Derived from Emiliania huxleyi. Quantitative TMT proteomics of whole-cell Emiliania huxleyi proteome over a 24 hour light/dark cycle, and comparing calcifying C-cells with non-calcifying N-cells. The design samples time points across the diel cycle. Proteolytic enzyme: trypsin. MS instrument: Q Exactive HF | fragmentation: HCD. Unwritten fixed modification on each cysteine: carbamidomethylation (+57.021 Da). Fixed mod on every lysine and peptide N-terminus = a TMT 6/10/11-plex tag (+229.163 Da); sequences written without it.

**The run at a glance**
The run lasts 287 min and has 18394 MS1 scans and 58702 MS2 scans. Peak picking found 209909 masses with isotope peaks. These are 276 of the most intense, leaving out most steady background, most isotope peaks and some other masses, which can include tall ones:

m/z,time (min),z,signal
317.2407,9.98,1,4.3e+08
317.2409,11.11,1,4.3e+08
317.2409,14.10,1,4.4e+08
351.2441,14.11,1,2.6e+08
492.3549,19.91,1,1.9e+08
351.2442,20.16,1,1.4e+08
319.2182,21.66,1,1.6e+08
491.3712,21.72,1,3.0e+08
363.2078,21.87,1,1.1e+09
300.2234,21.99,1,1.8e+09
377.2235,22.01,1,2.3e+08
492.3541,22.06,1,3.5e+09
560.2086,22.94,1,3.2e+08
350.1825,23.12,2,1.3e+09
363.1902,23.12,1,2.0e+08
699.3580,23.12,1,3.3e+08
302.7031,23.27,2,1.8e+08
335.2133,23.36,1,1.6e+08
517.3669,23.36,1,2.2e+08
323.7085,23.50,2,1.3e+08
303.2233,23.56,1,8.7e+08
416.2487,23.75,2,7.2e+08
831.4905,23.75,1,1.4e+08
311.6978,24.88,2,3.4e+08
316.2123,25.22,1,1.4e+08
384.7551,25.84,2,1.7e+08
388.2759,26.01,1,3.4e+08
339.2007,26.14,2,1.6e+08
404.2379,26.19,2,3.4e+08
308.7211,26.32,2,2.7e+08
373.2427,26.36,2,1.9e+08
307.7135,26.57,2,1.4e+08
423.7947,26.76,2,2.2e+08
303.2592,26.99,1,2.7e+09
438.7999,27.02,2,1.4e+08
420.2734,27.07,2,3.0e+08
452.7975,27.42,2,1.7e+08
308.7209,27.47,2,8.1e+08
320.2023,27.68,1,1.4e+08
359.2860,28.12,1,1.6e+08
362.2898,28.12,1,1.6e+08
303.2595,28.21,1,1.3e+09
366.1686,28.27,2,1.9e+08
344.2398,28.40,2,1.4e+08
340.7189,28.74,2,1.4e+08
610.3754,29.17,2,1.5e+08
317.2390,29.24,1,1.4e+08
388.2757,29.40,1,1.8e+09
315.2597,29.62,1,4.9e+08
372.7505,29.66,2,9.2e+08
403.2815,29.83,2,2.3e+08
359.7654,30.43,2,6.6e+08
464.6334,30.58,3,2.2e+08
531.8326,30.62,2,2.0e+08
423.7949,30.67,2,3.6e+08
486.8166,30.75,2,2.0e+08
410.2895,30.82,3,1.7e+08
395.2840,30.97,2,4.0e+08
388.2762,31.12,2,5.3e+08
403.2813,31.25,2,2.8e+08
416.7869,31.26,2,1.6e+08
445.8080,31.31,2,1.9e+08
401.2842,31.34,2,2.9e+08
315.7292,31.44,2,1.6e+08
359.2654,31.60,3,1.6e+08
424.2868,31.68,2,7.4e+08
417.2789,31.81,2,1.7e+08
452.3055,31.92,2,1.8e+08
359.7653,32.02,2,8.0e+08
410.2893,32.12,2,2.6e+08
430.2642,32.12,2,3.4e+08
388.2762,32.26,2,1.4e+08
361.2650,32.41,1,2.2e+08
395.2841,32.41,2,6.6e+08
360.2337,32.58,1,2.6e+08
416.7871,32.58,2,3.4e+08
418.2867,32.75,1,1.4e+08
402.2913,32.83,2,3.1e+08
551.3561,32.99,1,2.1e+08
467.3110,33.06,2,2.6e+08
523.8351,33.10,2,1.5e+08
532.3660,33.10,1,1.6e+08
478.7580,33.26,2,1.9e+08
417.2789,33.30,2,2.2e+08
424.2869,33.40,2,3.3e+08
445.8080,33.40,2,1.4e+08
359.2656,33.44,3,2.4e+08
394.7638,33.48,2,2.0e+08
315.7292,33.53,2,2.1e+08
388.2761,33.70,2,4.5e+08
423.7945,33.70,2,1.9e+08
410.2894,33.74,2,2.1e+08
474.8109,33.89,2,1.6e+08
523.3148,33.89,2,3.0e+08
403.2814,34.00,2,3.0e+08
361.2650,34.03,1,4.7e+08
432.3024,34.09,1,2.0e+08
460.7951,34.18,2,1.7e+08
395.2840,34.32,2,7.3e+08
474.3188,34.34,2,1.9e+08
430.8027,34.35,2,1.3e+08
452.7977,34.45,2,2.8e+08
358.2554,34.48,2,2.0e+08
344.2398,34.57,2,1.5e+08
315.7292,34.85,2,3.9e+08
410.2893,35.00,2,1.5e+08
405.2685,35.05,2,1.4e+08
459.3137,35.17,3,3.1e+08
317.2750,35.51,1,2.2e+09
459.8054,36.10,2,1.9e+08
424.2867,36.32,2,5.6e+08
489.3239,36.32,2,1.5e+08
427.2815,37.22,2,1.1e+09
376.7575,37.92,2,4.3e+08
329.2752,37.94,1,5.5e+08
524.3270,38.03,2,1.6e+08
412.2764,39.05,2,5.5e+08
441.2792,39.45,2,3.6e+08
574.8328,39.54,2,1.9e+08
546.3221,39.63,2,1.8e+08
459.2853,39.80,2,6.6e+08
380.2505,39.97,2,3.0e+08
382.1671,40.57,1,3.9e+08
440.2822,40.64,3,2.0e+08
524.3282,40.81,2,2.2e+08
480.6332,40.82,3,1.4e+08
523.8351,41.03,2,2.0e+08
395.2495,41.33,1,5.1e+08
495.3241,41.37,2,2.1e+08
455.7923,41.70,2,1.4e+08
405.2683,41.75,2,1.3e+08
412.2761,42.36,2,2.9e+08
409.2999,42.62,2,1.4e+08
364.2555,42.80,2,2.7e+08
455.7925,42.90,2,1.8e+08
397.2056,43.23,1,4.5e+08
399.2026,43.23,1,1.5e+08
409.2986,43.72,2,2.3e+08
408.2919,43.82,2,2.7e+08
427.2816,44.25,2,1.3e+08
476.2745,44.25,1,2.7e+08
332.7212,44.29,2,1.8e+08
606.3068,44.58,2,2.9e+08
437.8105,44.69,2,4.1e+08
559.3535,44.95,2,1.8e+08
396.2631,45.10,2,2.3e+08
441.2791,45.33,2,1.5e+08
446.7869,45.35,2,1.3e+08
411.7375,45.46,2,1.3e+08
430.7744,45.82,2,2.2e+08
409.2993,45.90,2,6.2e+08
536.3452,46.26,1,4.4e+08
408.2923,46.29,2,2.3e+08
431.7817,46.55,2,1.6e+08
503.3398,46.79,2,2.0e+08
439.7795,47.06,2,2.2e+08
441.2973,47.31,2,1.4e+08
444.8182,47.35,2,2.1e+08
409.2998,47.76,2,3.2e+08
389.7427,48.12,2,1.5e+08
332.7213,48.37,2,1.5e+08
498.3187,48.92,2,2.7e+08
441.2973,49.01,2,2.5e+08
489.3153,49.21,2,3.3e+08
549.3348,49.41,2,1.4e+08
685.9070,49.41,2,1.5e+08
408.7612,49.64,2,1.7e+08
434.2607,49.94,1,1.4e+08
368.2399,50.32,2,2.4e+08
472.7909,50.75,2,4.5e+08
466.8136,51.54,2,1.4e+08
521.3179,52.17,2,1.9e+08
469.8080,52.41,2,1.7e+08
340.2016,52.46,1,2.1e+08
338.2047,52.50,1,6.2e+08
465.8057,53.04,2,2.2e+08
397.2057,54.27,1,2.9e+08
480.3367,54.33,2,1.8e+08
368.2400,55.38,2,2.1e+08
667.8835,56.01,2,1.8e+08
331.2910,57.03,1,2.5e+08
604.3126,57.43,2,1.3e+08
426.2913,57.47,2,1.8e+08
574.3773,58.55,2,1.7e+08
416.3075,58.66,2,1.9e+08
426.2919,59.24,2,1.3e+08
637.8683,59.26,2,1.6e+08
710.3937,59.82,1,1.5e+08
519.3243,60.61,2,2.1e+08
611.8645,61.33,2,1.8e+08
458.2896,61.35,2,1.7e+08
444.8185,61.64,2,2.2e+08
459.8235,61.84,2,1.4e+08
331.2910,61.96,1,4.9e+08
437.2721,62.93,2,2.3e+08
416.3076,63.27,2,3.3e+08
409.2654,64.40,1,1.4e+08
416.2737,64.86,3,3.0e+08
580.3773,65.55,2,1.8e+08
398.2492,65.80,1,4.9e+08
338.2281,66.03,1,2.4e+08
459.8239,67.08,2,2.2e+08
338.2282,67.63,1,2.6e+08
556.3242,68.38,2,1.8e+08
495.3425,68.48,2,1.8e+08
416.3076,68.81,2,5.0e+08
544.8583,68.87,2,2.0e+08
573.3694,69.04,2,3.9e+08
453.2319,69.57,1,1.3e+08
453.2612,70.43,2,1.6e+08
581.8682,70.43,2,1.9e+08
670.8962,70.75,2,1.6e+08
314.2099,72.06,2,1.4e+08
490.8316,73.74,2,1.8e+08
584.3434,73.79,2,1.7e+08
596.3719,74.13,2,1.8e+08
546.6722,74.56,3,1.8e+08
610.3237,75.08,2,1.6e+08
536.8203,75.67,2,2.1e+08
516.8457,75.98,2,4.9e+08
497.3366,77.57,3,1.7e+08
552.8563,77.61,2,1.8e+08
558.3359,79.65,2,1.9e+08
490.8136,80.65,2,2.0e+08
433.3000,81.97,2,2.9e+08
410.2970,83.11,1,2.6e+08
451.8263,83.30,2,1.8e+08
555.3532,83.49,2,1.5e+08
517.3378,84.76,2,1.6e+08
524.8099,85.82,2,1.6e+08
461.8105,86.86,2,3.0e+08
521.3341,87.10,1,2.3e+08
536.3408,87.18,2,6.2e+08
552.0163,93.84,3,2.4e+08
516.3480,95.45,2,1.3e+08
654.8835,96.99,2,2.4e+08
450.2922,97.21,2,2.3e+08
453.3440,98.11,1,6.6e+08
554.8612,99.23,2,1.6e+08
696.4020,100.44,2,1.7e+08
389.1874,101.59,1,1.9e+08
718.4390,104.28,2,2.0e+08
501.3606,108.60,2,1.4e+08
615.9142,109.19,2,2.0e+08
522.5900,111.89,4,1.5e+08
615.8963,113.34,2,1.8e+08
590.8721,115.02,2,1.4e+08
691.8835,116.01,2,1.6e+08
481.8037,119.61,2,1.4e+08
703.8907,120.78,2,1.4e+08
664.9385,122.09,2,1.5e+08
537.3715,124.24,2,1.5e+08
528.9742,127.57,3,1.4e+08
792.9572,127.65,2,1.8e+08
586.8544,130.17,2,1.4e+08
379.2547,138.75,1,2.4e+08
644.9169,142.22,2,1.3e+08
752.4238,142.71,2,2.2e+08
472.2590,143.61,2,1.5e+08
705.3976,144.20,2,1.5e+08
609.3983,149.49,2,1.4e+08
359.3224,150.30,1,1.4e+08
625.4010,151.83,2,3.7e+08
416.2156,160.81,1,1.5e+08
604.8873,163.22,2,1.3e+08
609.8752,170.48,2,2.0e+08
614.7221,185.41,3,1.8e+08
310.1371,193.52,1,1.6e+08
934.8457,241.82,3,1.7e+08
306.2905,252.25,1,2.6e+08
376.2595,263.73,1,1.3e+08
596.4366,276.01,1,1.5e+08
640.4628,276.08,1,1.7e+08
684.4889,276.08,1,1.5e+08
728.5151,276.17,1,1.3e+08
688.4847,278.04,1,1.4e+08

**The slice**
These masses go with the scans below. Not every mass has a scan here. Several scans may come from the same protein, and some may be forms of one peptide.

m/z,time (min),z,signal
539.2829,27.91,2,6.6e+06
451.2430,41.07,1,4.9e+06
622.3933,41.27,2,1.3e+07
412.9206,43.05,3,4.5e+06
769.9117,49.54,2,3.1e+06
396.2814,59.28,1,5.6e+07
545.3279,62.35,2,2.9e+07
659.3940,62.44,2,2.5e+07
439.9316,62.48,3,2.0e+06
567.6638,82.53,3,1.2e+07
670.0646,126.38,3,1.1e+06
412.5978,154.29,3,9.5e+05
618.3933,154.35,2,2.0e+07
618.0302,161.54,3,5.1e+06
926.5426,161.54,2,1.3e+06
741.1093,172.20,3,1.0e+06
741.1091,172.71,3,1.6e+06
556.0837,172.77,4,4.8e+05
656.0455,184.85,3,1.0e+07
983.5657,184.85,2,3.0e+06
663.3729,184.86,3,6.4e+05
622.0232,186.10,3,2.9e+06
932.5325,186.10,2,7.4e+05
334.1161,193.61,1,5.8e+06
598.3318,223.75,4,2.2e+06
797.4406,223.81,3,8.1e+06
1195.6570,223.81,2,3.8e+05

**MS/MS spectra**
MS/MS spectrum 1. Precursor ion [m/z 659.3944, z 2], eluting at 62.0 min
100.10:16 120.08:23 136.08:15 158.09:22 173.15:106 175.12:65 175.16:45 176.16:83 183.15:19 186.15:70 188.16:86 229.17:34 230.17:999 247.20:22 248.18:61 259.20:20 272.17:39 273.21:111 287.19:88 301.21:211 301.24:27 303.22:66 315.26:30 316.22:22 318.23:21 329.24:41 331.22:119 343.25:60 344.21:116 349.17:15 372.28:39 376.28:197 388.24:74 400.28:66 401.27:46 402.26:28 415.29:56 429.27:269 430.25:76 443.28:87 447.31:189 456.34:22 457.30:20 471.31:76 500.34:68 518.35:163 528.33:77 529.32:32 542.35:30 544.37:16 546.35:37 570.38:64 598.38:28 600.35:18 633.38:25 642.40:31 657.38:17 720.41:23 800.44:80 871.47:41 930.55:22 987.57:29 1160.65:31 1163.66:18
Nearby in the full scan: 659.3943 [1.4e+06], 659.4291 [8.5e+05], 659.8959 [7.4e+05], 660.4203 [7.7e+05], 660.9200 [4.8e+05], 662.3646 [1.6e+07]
Suggested sequence: TGPLSDAAK, probability 0.99
From: hydroxymethylbilane synthase (EMIHUDRAFT_423968, R1D641)
Marked peaks: 230.17 is tag ion, 376.28 is y1, 447.31 is y2, 518.35 is y3, 331.22 is b1, 800.44 is b6, 388.24 is b2, 500.34 is y3-H2O, 303.22 is a1, 570.38 is a4, 871.47 is b7, 987.57 is y8, 598.38 is b4, 633.38 is y4, 720.41 is y5, 930.55 is y7, 457.30 is a3

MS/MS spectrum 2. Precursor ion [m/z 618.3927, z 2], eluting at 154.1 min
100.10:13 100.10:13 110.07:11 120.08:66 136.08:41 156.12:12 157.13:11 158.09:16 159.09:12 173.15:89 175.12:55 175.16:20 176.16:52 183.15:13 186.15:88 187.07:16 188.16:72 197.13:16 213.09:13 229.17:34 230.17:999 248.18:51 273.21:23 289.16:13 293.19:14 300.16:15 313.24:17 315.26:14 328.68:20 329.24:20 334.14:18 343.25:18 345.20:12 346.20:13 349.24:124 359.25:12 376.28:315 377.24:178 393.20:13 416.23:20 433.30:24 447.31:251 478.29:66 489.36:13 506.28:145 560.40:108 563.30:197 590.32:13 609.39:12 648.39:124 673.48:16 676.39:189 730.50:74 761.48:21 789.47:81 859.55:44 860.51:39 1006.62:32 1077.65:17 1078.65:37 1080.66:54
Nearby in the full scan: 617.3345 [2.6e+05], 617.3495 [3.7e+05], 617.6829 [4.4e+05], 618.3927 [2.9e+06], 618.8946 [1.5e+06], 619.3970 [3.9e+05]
Suggested sequence: FEGLIAK, probability 0.99
From: hydroxymethylbilane synthase (EMIHUDRAFT_423968, R1D641)
Marked peaks: 230.17 is tag ion, 376.28 is y1, 447.31 is y2, 563.30 is b3, 676.39 is b4, 377.24 is b1, 506.28 is b2, 349.24 is a1, 648.39 is a4, 560.40 is y3, 789.47 is b5, 730.50 is y5, 478.29 is a2, 120.08 is immonium F, 859.55 is y6, 860.51 is b6, 761.48 is a5, 187.07 is int. EG, 673.48 is y4, 300.16 is int. EGL, 609.39 is p-H2O²⁺, 359.25 is y1-NH3

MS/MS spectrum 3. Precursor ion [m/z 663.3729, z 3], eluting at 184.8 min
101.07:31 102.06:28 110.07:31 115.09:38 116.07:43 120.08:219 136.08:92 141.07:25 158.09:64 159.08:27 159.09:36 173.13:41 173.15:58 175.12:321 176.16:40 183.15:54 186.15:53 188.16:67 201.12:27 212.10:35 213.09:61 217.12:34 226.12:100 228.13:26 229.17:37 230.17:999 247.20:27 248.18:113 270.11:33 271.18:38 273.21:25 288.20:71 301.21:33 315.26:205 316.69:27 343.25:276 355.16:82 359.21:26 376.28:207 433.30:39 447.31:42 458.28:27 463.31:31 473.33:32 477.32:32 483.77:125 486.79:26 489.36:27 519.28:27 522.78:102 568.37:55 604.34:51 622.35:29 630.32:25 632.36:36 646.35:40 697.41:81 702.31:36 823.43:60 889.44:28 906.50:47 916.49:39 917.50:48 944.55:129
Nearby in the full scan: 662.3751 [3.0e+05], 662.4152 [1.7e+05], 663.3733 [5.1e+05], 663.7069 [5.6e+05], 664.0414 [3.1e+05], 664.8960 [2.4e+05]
Suggested sequence: LPQELPDGAVIGTASLR with a sodium ion in place of a proton (+21.982 Da); the site is not settled, probability 0.90
From: hydroxymethylbilane synthase (EMIHUDRAFT_423968, R1D641)
Marked peaks: 230.17 is tag ion, 175.12 is y1, 343.25 is b1, 315.26 is a1, 944.55 is y10, 355.16 is int. PQE, 697.41 is b4, 288.20 is y2, 158.09 is y1-NH3, 823.43 is y16²⁺, 568.37 is b3, 604.34 is y6, 646.35 is y13²⁺, 271.18 is y2-NH3, 702.31 is int. PQELPD[+21.9819], 101.07 is immonium Q, 102.06 is immonium E, 359.21 is y7²⁺, 228.13 is int. GAV

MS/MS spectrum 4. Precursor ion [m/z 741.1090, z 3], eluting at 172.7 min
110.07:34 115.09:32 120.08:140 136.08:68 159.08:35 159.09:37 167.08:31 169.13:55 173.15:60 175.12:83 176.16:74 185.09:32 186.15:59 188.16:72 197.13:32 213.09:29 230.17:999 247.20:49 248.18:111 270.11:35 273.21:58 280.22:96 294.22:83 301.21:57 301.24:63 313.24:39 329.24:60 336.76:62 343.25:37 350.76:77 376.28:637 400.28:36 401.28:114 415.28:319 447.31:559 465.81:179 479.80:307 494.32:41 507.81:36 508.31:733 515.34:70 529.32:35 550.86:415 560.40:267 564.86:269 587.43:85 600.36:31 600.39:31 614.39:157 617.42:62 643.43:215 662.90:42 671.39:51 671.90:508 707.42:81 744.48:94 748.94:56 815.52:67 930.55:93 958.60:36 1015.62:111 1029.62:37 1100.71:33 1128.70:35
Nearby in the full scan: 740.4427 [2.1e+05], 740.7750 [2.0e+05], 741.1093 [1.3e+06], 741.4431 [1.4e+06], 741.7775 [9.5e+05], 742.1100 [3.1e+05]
Suggested sequence: KLEEGIVDATM[+15.9949]LAK, probability 0.99
From: hydroxymethylbilane synthase (EMIHUDRAFT_423968, R1D641)
Marked peaks: 230.17 is tag ion, 508.31 is b5²⁺, 376.28 is y1, 447.31 is y2, 671.90 is b8²⁺, 415.28 is b3²⁺, 479.80 is b4²⁺, 564.86 is b6²⁺, 560.40 is y3, 643.43 is y4-CH4SO, 614.39 is b7²⁺, 1015.62 is b5, 744.48 is y5-CH4SO, 930.55 is y7-CH4SO, 587.43 is b1, 294.22 is b1²⁺, 350.76 is b2²⁺, 815.52 is y6-CH4SO, 748.94 is b10-H2O²⁺, 662.90 is b8-H2O²⁺, 1029.62 is y8-CH4SO, 958.60 is b4, 1128.70 is b6, 1100.71 is a6

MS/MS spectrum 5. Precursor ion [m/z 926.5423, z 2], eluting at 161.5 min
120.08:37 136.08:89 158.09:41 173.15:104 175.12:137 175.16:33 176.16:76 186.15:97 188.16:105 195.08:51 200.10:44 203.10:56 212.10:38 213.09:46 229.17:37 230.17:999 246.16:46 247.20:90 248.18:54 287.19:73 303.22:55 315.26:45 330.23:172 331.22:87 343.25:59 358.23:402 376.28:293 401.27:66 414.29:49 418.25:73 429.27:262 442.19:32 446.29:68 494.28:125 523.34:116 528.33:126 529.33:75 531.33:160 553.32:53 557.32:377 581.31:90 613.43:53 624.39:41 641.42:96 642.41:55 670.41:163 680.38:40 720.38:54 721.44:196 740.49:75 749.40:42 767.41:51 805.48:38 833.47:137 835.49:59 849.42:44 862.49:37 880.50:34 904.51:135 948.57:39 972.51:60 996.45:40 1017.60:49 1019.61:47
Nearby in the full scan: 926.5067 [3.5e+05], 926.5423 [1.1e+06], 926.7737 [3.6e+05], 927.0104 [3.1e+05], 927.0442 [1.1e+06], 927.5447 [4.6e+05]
Suggested sequence: QAQLYAINPTFK, probability 0.99
From: hydroxymethylbilane synthase (EMIHUDRAFT_423968, R1D641)
Marked peaks: 230.17 is tag ion, 358.23 is b1, 557.32 is b3, 376.28 is y1, 429.27 is b2, 721.44 is y4, 330.23 is a1, 670.41 is b4, 833.47 is b5, 904.51 is b6, 523.34 is y2, 136.08 is immonium Y, 529.33 is a3, 401.27 is a2, 835.49 is y5, 642.41 is a4, 1017.60 is b7, 1019.61 is y7, 200.10 is int. AQ, 624.39 is y3, 948.57 is y6, 212.10 is int. NP, 805.48 is a5, 120.08 is immonium F

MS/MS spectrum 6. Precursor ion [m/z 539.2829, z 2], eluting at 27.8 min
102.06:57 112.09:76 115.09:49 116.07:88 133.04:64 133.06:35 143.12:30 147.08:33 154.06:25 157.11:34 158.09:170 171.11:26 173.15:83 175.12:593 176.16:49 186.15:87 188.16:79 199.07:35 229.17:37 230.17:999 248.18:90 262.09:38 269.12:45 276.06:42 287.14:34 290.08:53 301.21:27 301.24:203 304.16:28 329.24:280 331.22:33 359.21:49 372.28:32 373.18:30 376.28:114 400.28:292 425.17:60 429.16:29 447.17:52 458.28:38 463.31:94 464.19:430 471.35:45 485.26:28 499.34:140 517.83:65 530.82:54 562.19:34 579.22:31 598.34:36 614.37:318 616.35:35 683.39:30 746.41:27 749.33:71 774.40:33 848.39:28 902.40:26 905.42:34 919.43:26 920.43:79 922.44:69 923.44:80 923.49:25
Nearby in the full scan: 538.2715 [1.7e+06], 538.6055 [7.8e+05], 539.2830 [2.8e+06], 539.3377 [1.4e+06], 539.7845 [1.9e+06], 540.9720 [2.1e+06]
Suggested sequence: VAVDCER, probability 0.99
From: hydroxymethylbilane synthase (EMIHUDRAFT_423968, R1D641)
Marked peaks: 230.17 is tag ion, 175.12 is y1, 464.19 is y3, 614.37 is b4, 400.28 is b2, 329.24 is b1, 301.24 is a1, 158.09 is y1-NH3, 499.34 is b3, 112.09 is immonium R-NH3, 749.33 is y6, 133.04 is immonium C(cam), 102.06 is immonium E, 290.08 is int. CE, 447.17 is y3-NH3, 471.35 is a3, 276.06 is int. DC, 262.09 is int. CE-CO, 157.11 is y1-H2O, 562.19 is y4-NH3, 287.14 is y2-NH3, 774.40 is b5, 372.28 is a2, 579.22 is y4, 143.12 is int. AV-CO, 304.16 is y2, 746.41 is a5, 171.11 is int. AV

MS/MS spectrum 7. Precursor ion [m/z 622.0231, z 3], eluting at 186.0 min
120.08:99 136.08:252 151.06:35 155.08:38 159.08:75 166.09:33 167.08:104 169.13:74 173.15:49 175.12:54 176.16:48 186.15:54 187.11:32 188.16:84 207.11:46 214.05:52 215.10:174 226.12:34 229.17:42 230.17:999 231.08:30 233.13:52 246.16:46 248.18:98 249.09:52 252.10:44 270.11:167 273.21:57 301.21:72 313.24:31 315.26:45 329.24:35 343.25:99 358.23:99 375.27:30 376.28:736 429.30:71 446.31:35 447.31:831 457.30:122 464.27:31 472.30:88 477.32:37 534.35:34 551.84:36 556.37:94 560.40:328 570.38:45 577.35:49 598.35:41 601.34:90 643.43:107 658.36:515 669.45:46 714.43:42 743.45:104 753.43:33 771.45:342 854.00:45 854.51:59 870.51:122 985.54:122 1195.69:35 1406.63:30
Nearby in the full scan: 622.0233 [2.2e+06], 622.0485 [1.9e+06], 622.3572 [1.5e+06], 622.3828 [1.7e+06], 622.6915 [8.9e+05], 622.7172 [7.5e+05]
Against scan 4, this peptide measures about 357.26 Da lighter. Recurring here: that scan's y1, y2 and y3. Shifted by that mass: scan 4's b4 to 601.34 (b3 here), b5 to 658.36 (b4 here), b6 to 771.45 (b5 here).
Suggested sequence: LEEGIVDATM[+15.9949]LAK, probability 0.99
From: hydroxymethylbilane synthase (EMIHUDRAFT_423968, R1D641)
Marked peaks: 230.17 is tag ion, 447.31 is y2, 376.28 is y1, 658.36 is b4, 771.45 is b5, 560.40 is y3, 215.10 is int. VD, 870.51 is b6, 985.54 is b7, 643.43 is y4-CH4SO, 743.45 is a5, 343.25 is b1, 601.34 is b3, 472.30 is b2, 429.30 is y2-H2O, 249.09 is int. TM[+15.9949], 315.26 is a1, 753.43 is b5-H2O, 187.11 is int. VD-CO, 231.08 is int. TM[+15.9949]-H2O

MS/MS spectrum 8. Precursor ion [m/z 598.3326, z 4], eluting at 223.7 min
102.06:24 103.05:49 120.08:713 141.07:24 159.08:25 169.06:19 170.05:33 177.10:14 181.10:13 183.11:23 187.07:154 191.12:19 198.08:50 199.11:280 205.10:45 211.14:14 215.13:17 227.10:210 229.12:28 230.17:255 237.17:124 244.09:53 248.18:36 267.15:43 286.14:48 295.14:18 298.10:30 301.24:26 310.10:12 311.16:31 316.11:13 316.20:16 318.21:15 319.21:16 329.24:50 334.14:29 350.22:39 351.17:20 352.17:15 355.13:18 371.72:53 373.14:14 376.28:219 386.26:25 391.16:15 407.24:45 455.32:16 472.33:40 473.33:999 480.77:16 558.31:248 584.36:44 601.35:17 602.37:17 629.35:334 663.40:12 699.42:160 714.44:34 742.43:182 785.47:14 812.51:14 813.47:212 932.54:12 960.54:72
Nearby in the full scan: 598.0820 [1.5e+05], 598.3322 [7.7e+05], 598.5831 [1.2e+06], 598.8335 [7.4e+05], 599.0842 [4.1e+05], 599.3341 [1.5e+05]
Suggested sequence: VGGDALAFFGEGEVLPEPK, probability 0.99
From: hydroxymethylbilane synthase (EMIHUDRAFT_423968, R1D641)
Marked peaks: 473.33 is y2, 120.08 is immonium F, 629.35 is b5, 199.11 is int. PE-CO, 230.17 is tag ion, 558.31 is b4, 376.28 is y1, 813.47 is b7, 227.10 is int. PE, 742.43 is b6, 699.42 is y4, 187.07 is int. DA, 237.17 is y2²⁺, 960.54 is b8, 244.09 is int. GDA, 329.24 is b1, 286.14 is int. GEV, 205.10 is int. FG, 584.36 is y3-H2O, 267.15 is int. FF-CO, 350.22 is y4²⁺, 714.44 is a6, 298.10 is int. EGE-H2O, 334.14 is int. FGE, 229.12 is int. EV, 301.24 is a1, 159.08 is int. DA-CO, 386.26 is b2, 102.06 is immonium E, 295.14 is int. FF, 602.37 is y3, 601.35 is a5, 455.32 is y2-H2O, 352.17 is int. FFG, 391.16 is int. FGEG, 211.14 is int. LP, 177.10 is int. FG-CO, 812.51 is y5, 785.47 is a7, 373.14 is int. GEGE, 316.11 is int. EGE, 932.54 is a8

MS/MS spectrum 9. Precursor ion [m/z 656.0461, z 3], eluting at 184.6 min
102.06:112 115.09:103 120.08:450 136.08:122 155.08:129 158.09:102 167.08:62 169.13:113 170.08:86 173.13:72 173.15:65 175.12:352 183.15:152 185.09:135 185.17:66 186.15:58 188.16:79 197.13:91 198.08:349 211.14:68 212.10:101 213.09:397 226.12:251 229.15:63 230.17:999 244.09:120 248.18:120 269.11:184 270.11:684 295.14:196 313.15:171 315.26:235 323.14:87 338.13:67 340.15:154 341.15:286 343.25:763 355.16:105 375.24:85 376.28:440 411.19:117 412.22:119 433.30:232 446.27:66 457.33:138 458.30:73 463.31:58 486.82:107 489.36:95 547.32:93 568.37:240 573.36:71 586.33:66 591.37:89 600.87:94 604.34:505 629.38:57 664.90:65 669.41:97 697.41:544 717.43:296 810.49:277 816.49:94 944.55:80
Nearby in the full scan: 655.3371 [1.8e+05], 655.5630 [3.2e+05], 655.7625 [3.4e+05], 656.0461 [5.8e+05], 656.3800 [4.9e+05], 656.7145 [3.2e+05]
Compared with scan 3, this peptide measures about 21.98 Da lighter. Shared peaks include scan 3's b1, b3, b4, y1, y6 and y10.
Suggested sequence: LPQELPDGAVIGTASLR, probability 0.99
From: hydroxymethylbilane synthase (EMIHUDRAFT_423968, R1D641)
Marked peaks: 230.17 is tag ion, 343.25 is b1, 270.11 is int. PDG, 697.41 is b4, 604.34 is y6, 175.12 is y1, 717.43 is y7, 341.15 is int. PDGA, 810.49 is b5, 568.37 is b3, 315.26 is a1, 244.09 is int. DGA, 102.06 is immonium E, 355.16 is int. PQE, 158.09 is y1-NH3, 669.41 is a4, 816.49 is y8, 547.32 is y5, 375.24 is y3, 944.55 is y10, 586.33 is y6-H2O, 446.27 is y4

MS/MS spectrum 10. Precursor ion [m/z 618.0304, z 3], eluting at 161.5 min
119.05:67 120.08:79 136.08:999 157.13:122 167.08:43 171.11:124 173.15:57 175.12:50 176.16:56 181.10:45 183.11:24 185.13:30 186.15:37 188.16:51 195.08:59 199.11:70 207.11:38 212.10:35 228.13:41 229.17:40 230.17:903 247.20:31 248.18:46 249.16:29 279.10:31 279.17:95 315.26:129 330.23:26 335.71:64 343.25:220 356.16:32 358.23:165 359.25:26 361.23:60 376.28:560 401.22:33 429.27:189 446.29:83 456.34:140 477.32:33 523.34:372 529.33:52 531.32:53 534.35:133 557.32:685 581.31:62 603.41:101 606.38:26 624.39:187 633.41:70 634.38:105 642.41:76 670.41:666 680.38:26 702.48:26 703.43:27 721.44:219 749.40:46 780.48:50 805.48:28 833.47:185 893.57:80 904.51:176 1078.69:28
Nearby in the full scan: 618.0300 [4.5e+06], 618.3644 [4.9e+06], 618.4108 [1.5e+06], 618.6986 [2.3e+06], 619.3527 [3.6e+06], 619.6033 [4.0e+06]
The same neutral mass as scan 5, at another charge and at about the same time. Recurring here: scan 5's b3, b4, b5, b6, y1, y2, y3 and y4.
Suggested sequence: QAQLYAINPTFK, probability 0.99
From: hydroxymethylbilane synthase (EMIHUDRAFT_423968, R1D641)
Marked peaks: 136.08 is immonium Y, 230.17 is tag ion, 557.32 is b3, 670.41 is b4, 376.28 is y1, 523.34 is y2, 721.44 is y4, 429.27 is b2, 624.39 is y3, 833.47 is b5, 904.51 is b6, 358.23 is b1, 171.11 is int. PT-CO, 157.13 is int. AI-CO, 120.08 is immonium F, 642.41 is a4, 199.11 is int. PT, 361.23 is y4²⁺, 529.33 is a3, 181.10 is int. PT-H2O, 228.13 is int. IN, 212.10 is int. NP, 185.13 is int. AI, 805.48 is a5, 703.43 is y4-H2O, 330.23 is a1, 606.38 is y3-H2O, 359.25 is y1-NH3

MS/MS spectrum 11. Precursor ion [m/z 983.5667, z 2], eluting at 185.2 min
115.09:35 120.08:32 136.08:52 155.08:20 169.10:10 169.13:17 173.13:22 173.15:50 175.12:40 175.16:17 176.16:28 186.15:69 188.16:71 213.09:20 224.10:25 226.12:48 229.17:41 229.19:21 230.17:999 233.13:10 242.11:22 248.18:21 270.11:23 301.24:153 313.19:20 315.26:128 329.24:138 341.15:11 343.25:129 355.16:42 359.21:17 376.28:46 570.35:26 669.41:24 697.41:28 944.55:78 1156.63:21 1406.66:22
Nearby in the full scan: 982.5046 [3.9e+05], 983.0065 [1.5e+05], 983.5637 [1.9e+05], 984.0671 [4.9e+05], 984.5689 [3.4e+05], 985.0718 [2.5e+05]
The same neutral mass as scan 9, at another charge. The peaks in common include scan 9's b1, b4, y1 and y10.
Suggested sequence: LPQELPDGAVIGTASLR, probability 0.90
From: hydroxymethylbilane synthase (EMIHUDRAFT_423968, R1D641)
Marked peaks: 230.17 is tag ion, 343.25 is b1, 315.26 is a1, 944.55 is y10, 175.12 is y1, 697.41 is b4, 669.41 is a4, 1156.63 is y12

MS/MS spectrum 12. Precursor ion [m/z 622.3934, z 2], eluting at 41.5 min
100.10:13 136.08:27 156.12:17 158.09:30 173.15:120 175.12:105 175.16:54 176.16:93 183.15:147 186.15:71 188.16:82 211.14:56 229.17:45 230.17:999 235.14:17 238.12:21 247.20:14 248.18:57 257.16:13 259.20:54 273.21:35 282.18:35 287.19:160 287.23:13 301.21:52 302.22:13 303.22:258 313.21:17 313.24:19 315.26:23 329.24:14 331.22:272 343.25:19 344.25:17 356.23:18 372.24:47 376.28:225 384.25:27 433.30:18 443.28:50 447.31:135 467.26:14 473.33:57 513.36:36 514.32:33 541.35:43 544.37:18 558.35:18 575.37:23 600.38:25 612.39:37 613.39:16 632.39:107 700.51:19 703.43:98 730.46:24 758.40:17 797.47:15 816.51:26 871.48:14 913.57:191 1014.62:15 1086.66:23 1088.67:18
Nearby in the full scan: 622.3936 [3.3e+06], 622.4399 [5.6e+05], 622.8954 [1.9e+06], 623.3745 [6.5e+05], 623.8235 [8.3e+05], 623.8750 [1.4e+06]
Suggested sequence: TPIAGQAK, probability 0.99
From: hydroxymethylbilane synthase (EMIHUDRAFT_423968, R1D641)
Marked peaks: 230.17 is tag ion, 331.22 is b1, 303.22 is a1, 376.28 is y1, 913.57 is y7, 447.31 is y2, 632.39 is y4, 703.43 is y5, 541.35 is b3, 612.39 is b4, 513.36 is a3, 282.18 is int. PIA, 816.51 is y6, 575.37 is y3, 558.35 is y3-NH3, 613.39 is p-H2O²⁺, 797.47 is b6, 467.26 is int. PIAGQ

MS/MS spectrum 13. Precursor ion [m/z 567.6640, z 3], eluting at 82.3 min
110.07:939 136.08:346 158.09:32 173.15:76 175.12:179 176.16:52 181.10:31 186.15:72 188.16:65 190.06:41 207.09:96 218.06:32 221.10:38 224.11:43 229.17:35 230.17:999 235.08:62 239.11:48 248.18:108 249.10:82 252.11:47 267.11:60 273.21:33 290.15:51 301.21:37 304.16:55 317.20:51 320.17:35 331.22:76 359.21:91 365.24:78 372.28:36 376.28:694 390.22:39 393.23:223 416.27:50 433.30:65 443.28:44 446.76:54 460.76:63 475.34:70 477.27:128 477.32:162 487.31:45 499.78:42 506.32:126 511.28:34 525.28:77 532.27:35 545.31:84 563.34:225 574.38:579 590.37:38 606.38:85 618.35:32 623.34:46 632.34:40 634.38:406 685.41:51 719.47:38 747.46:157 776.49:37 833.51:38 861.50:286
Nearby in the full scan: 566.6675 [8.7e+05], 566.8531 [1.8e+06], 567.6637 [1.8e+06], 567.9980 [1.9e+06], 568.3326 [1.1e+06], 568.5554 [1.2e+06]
Suggested sequence: YIGALNHEPTK, probability 0.99
From: hydroxymethylbilane synthase (EMIHUDRAFT_423968, R1D641)
Marked peaks: 230.17 is tag ion, 110.07 is immonium H, 376.28 is y1, 574.38 is y3, 634.38 is b4, 136.08 is immonium Y, 861.50 is b6, 563.34 is b3, 393.23 is b1, 477.32 is y2, 747.46 is b5, 506.32 is b2, 606.38 is a4, 249.10 is int. HE-H2O, 365.24 is a1, 267.11 is int. HE, 685.41 is y4-H2O, 239.11 is int. HE-CO, 252.11 is int. NH, 224.11 is int. NH-CO, 499.78 is b7²⁺, 719.47 is a5, 833.51 is a6

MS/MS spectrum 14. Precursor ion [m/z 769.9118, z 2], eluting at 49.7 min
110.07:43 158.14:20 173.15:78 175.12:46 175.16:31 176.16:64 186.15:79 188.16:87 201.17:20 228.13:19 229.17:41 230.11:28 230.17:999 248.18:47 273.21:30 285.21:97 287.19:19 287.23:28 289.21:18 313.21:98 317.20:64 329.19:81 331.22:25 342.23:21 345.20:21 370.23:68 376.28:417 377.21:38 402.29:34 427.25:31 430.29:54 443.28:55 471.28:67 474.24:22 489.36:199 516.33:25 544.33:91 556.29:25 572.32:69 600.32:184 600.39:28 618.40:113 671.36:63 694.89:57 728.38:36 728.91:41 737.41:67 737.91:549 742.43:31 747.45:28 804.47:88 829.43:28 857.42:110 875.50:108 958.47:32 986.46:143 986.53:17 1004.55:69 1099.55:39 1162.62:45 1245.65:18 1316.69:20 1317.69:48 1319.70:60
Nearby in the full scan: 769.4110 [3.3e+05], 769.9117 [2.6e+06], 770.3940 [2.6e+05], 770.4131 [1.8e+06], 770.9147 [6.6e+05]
Suggested sequence: M[+15.9949]GTEAGEELK, probability 0.99
From: hydroxymethylbilane synthase (EMIHUDRAFT_423968, R1D641)
Marked peaks: 230.17 is tag ion, 737.91 is p-CH4SO²⁺, 376.28 is y1, 489.36 is y2, 600.32 is b4-CH4SO, 986.46 is b8-CH4SO, 618.40 is y3, 857.42 is b7-CH4SO, 875.50 is y6, 804.47 is y5, 1004.55 is y7, 370.23 is b2-CH4SO, 471.28 is b3-CH4SO, 671.36 is b5-CH4SO, 1162.62 is y9, 1099.55 is b9-CH4SO, 377.21 is b1, 728.38 is b6-CH4SO, 600.39 is y3-H2O, 747.45 is y4, 986.53 is y7-H2O

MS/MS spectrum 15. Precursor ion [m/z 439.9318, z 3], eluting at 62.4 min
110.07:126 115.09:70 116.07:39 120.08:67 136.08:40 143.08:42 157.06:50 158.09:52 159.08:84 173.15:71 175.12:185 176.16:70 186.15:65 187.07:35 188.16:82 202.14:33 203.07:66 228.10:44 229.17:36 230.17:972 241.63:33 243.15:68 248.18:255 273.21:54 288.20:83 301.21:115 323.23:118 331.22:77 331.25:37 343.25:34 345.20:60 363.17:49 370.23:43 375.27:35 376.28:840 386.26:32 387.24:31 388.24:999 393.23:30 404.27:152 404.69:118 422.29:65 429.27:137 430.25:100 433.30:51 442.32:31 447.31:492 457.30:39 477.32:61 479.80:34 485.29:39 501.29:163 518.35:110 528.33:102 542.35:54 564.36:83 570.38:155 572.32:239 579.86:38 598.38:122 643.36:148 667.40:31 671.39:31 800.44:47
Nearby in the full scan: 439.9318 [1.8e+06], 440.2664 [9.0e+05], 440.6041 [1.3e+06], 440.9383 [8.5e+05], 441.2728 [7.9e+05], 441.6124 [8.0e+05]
The same neutral mass as scan 1, at another charge and at about the same time. The peaks in common include scan 1's b1, b2, b4, b6, y1, y2 and y3.
Suggested sequence: TGPLSDAAK, probability 0.99
From: hydroxymethylbilane synthase (EMIHUDRAFT_423968, R1D641)
Marked peaks: 388.24 is b2, 230.17 is tag ion, 376.28 is y1, 447.31 is y2, 570.38 is a4, 598.38 is b4, 518.35 is y3, 331.22 is b1, 800.44 is b6, 370.23 is b2-H2O, 485.29 is b3, 457.30 is a3, 667.40 is b5-H2O

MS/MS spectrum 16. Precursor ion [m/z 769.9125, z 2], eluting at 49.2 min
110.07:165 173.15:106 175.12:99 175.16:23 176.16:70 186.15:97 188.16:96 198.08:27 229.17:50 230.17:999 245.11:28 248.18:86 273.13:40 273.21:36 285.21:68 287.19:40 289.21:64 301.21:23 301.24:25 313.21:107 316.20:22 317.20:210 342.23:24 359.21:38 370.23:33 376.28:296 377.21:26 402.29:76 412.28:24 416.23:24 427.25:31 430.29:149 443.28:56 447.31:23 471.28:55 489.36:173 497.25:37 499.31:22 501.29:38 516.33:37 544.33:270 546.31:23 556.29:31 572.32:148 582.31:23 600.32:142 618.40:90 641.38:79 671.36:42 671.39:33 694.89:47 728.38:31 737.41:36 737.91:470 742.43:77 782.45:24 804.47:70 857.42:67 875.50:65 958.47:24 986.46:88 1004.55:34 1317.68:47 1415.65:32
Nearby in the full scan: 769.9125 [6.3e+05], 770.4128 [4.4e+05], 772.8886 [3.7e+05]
Same precursor as scan 14. Recurring here: that scan's b1, y1, y2, y3, y5, y6 and y7.
Suggested sequence: M[+15.9949]GTEAGEELK, probability 0.90
From: hydroxymethylbilane synthase (EMIHUDRAFT_423968, R1D641)
Marked peaks: 230.17 is tag ion, 737.91 is p-CH4SO²⁺, 376.28 is y1, 489.36 is y2, 600.32 is b4-CH4SO, 618.40 is y3, 986.46 is b8-CH4SO, 804.47 is y5, 857.42 is b7-CH4SO, 875.50 is y6, 471.28 is b3-CH4SO, 671.36 is b5-CH4SO, 1004.55 is y7, 370.23 is b2-CH4SO, 728.38 is b6-CH4SO, 377.21 is b1

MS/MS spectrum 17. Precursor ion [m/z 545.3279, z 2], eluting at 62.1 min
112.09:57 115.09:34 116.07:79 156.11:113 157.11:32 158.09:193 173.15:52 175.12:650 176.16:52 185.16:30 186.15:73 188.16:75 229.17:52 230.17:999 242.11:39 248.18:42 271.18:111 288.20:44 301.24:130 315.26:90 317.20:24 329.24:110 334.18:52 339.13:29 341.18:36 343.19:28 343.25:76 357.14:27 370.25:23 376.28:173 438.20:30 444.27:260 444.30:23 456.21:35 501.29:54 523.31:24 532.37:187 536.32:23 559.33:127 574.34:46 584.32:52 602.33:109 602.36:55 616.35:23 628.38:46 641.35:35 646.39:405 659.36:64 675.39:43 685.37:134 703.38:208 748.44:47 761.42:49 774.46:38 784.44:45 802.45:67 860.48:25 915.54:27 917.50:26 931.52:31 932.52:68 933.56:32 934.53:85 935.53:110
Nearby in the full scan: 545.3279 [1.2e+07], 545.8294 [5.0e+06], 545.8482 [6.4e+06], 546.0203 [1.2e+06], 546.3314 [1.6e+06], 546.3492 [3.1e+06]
Suggested sequence: VDGTTVLR, probability 0.99
From: hydroxymethylbilane synthase (EMIHUDRAFT_423968, R1D641)
Marked peaks: 230.17 is tag ion, 175.12 is y1, 646.39 is y6, 444.27 is b2, 703.38 is b5, 158.09 is y1-NH3, 685.37 is b5-H2O, 301.24 is a1, 271.18 is y2-NH3, 329.24 is b1, 602.33 is b4, 802.45 is b6, 112.09 is immonium R-NH3, 501.29 is b3, 584.32 is b4-H2O, 761.42 is y7, 574.34 is a4, 628.38 is y6-H2O, 784.44 is b6-H2O, 288.20 is y2, 675.39 is a5, 774.46 is a6, 157.11 is y1-H2O, 915.54 is b7, 536.32 is p-H2O²⁺, 370.25 is y3-NH3

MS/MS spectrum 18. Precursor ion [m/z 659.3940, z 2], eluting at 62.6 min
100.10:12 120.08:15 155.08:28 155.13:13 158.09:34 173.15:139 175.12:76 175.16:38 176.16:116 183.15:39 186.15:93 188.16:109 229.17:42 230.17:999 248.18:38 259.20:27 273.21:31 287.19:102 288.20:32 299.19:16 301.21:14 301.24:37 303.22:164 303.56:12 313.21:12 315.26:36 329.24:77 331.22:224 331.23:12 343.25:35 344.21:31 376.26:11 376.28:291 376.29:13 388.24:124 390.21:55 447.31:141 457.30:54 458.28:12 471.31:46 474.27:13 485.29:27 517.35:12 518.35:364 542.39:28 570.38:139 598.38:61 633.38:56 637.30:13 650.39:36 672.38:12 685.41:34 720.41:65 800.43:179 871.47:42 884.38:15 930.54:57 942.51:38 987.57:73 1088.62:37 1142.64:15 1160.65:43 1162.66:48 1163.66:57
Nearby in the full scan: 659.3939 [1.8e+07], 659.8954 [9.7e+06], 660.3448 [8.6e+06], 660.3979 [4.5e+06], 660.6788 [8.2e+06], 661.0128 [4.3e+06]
Same neutral mass as scan 15, in a different charge state and at about the same time. Recurring here: scan 15's b1, b2, b3, b4, b6, y1, y2 and y3.
Suggested sequence: TGPLSDAAK, probability 0.99
From: hydroxymethylbilane synthase (EMIHUDRAFT_423968, R1D641)
Marked peaks: 230.17 is tag ion, 518.35 is y3, 376.28 is y1, 331.22 is b1, 800.43 is b6, 303.22 is a1, 447.31 is y2, 570.38 is a4, 388.24 is b2, 987.57 is y8, 720.41 is y5, 598.38 is b4, 930.54 is y7, 633.38 is y4, 457.30 is a3, 871.47 is b7, 942.51 is b8, 650.39 is p-H2O²⁺, 685.41 is b5, 155.08 is int. GP, 485.29 is b3

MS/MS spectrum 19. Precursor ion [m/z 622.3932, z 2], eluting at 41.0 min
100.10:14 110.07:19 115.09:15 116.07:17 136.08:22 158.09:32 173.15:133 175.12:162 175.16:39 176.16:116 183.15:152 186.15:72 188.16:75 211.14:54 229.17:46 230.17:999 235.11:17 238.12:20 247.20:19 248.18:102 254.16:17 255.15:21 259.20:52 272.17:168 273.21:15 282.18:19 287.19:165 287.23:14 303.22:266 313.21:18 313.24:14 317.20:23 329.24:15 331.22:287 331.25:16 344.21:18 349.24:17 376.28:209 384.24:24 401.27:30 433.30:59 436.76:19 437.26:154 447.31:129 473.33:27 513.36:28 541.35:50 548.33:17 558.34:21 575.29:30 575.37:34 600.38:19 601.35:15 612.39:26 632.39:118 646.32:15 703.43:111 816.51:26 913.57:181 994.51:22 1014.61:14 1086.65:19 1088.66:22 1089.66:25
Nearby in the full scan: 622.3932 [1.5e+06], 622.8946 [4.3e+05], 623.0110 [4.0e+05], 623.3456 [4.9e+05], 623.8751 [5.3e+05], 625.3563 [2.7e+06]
Same precursor as scan 12. Shared peaks include that scan's b4, y1, y2, y3, y4, y5, y6 and y7.
Suggested sequence: TPIAGQAK, probability 0.99
From: hydroxymethylbilane synthase (EMIHUDRAFT_423968, R1D641)
Marked peaks: 230.17 is tag ion, 331.22 is b1, 303.22 is a1, 376.28 is y1, 913.57 is y7, 447.31 is y2, 632.39 is y4, 703.43 is y5, 541.35 is b3, 575.37 is y3, 513.36 is a3, 612.39 is b4, 816.51 is y6, 558.34 is y3-NH3, 282.18 is int. PIA

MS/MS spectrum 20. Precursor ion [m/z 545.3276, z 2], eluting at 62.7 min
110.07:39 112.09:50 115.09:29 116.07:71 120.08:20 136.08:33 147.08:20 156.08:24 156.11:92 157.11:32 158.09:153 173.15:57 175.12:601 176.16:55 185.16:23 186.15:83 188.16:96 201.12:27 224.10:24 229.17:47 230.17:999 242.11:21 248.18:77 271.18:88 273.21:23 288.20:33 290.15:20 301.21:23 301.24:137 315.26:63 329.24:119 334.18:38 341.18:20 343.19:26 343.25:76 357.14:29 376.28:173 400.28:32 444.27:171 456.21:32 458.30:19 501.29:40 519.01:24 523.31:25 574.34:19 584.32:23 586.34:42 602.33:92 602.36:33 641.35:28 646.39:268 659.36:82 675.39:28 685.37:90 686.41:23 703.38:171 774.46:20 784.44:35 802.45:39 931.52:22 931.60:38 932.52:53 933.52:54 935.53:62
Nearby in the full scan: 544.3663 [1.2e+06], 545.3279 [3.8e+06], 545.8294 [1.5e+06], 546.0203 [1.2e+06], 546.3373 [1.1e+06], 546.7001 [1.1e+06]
The same precursor as scan 17. Shared peaks include that scan's b2, b3, b4, b5, b6, y1, y2 and y6.
Suggested sequence: VDGTTVLR, probability 0.99
From: hydroxymethylbilane synthase (EMIHUDRAFT_423968, R1D641)
Marked peaks: 230.17 is tag ion, 175.12 is y1, 646.39 is y6, 703.38 is b5, 444.27 is b2, 158.09 is y1-NH3, 301.24 is a1, 329.24 is b1, 602.33 is b4, 685.37 is b5-H2O, 271.18 is y2-NH3, 112.09 is immonium R-NH3, 501.29 is b3, 802.45 is b6, 784.44 is b6-H2O, 288.20 is y2, 157.11 is y1-H2O, 675.39 is a5, 201.12 is int. TV, 584.32 is b4-H2O, 774.46 is a6, 574.34 is a4

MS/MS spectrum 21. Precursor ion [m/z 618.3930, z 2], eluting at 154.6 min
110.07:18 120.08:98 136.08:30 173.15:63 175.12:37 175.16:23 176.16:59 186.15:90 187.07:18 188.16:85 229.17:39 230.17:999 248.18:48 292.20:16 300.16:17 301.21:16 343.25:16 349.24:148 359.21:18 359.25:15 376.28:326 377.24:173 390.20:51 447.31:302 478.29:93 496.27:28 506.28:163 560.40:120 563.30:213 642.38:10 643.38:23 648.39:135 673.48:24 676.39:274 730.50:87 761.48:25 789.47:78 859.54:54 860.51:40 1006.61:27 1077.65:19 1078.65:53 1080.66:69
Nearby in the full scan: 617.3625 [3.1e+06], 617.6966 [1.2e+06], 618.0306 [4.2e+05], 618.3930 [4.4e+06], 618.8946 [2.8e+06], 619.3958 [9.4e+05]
Same precursor as scan 2. The peaks in common include scan 2's b5, b6, y1, y2, y3, y4, y5 and y6.
Suggested sequence: FEGLIAK, probability 0.99
From: hydroxymethylbilane synthase (EMIHUDRAFT_423968, R1D641)
Marked peaks: 230.17 is tag ion, 376.28 is y1, 447.31 is y2, 676.39 is b4, 563.30 is b3, 377.24 is b1, 506.28 is b2, 349.24 is a1, 648.39 is a4, 560.40 is y3, 120.08 is immonium F, 478.29 is a2, 730.50 is y5, 789.47 is b5, 859.54 is y6, 860.51 is b6, 761.48 is a5, 673.48 is y4, 187.07 is int. EG, 300.16 is int. EGL, 359.25 is y1-NH3

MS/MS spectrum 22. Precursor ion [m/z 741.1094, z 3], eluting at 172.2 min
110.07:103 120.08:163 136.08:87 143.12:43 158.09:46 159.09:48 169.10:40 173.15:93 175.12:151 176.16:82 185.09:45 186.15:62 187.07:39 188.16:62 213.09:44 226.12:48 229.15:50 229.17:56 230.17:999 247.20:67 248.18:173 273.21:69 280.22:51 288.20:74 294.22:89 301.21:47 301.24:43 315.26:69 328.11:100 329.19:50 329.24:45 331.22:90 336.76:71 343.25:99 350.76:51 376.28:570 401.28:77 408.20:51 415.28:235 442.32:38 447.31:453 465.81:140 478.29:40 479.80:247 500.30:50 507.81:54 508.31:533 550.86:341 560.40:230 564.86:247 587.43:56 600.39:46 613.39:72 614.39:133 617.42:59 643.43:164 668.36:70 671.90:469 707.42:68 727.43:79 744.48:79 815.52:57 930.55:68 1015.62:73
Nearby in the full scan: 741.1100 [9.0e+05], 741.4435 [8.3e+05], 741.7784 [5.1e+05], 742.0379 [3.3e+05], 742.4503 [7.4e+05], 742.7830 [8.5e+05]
The same precursor as scan 4. Recurring here: scan 4's b5, b5²⁺, b6²⁺, b7²⁺, b8²⁺, y1, y2 and y3.
Suggested sequence: KLEEGIVDATM[+15.9949]LAK, probability 0.99
From: hydroxymethylbilane synthase (EMIHUDRAFT_423968, R1D641)
Marked peaks: 230.17 is tag ion, 376.28 is y1, 508.31 is b5²⁺, 671.90 is b8²⁺, 447.31 is y2, 479.80 is b4²⁺, 564.86 is b6²⁺, 415.28 is b3²⁺, 560.40 is y3, 643.43 is y4-CH4SO, 614.39 is b7²⁺, 294.22 is b1²⁺, 744.48 is y5-CH4SO, 1015.62 is b5, 930.55 is y7-CH4SO, 815.52 is y6-CH4SO, 587.43 is b1, 350.76 is b2²⁺, 187.07 is int. EG

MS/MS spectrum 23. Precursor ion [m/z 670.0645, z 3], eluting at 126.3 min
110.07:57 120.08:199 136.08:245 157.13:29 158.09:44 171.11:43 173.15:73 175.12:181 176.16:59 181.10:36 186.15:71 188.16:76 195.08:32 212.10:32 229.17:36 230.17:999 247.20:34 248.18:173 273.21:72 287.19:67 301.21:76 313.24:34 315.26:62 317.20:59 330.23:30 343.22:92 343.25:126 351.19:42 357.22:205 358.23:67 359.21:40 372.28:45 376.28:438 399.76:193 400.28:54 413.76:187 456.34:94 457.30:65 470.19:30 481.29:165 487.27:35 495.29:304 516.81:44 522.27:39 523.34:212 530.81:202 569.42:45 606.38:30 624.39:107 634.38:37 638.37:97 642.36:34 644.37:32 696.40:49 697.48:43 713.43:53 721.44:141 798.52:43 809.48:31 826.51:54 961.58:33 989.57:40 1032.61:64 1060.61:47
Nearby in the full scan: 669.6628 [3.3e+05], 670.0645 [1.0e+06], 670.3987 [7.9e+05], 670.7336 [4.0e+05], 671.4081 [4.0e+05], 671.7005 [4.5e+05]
Against scan 5, the neutral mass is about 156.10 Da heavier. Recurring here: scan 5's y1, y2, y3 and y4. Shifted by that mass: scan 5's b3 to 713.43 (b4 here), b4 to 826.51 (b5 here), b5 to 989.57 (b6 here), b6 to 1060.61 (b7 here).
Suggested sequence: RQAQLYAINPTFK, probability 0.99
From: hydroxymethylbilane synthase (EMIHUDRAFT_423968, R1D641)
Marked peaks: 230.17 is tag ion, 376.28 is y1, 495.29 is b6²⁺, 136.08 is immonium Y, 523.34 is y2, 357.22 is b4²⁺, 530.81 is b7²⁺, 120.08 is immonium F, 413.76 is b5²⁺, 721.44 is y4, 624.39 is y3, 1032.61 is a7, 826.51 is b5, 713.43 is b4, 696.40 is b4-NH3, 1060.61 is b7, 798.52 is a5, 989.57 is b6, 961.58 is a6, 644.37 is b9²⁺, 809.48 is b5-NH3, 606.38 is y3-H2O

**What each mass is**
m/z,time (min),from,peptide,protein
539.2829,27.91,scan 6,VAVDCER,hydroxymethylbilane synthase (R1D641)
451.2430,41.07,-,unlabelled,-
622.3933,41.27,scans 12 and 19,TPIAGQAK,hydroxymethylbilane synthase (R1D641)
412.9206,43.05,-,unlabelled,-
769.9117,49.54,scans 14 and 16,M[+15.9949]GTEAGEELK,hydroxymethylbilane synthase (R1D641)
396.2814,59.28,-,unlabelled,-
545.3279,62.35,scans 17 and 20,VDGTTVLR,hydroxymethylbilane synthase (R1D641)
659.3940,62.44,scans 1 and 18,TGPLSDAAK,hydroxymethylbilane synthase (R1D641)
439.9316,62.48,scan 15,TGPLSDAAK,hydroxymethylbilane synthase (R1D641)
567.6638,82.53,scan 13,YIGALNHEPTK,hydroxymethylbilane synthase (R1D641)
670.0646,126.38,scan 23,RQAQLYAINPTFK,hydroxymethylbilane synthase (R1D641)
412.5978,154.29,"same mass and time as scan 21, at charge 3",FEGLIAK,hydroxymethylbilane synthase (R1D641)
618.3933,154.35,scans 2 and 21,FEGLIAK,hydroxymethylbilane synthase (R1D641)
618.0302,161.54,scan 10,QAQLYAINPTFK,hydroxymethylbilane synthase (R1D641)
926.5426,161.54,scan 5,QAQLYAINPTFK,hydroxymethylbilane synthase (R1D641)
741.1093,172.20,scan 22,KLEEGIVDATM[+15.9949]LAK,hydroxymethylbilane synthase (R1D641)
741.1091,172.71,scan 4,KLEEGIVDATM[+15.9949]LAK,hydroxymethylbilane synthase (R1D641)
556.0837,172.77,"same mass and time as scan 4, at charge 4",KLEEGIVDATM[+15.9949]LAK,hydroxymethylbilane synthase (R1D641)
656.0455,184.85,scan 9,LPQELPDGAVIGTASLR,hydroxymethylbilane synthase (R1D641)
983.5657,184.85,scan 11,LPQELPDGAVIGTASLR,hydroxymethylbilane synthase (R1D641)
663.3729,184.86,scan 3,LPQELPDGAVIGTASLR with a sodium ion in place of a proton (+21.982 Da); the site is not settled,hydroxymethylbilane synthase (R1D641)
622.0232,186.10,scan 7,LEEGIVDATM[+15.9949]LAK,hydroxymethylbilane synthase (R1D641)
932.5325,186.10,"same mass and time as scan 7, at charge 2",LEEGIVDATM[+15.9949]LAK,hydroxymethylbilane synthase (R1D641)
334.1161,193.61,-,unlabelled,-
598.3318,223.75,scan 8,VGGDALAFFGEGEVLPEPK,hydroxymethylbilane synthase (R1D641)
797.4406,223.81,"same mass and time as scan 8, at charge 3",VGGDALAFFGEGEVLPEPK,hydroxymethylbilane synthase (R1D641)
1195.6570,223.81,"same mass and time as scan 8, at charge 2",VGGDALAFFGEGEVLPEPK,hydroxymethylbilane synthase (R1D641)

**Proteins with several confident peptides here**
- Scans 1, 2, 3, 4, 5, 6, 7, 8, 9, 10, 11, 12, 13, 14, 15, 16, 17, 18, 19, 20, 21, 22 and 23: 13 peptides of hydroxymethylbilane synthase (EMIHUDRAFT_423968, R1D641). These scans cover residues 153-182, 196-209, 253-270, 282-289, 297-311, 315-333 and 336-354 of its 388 residues.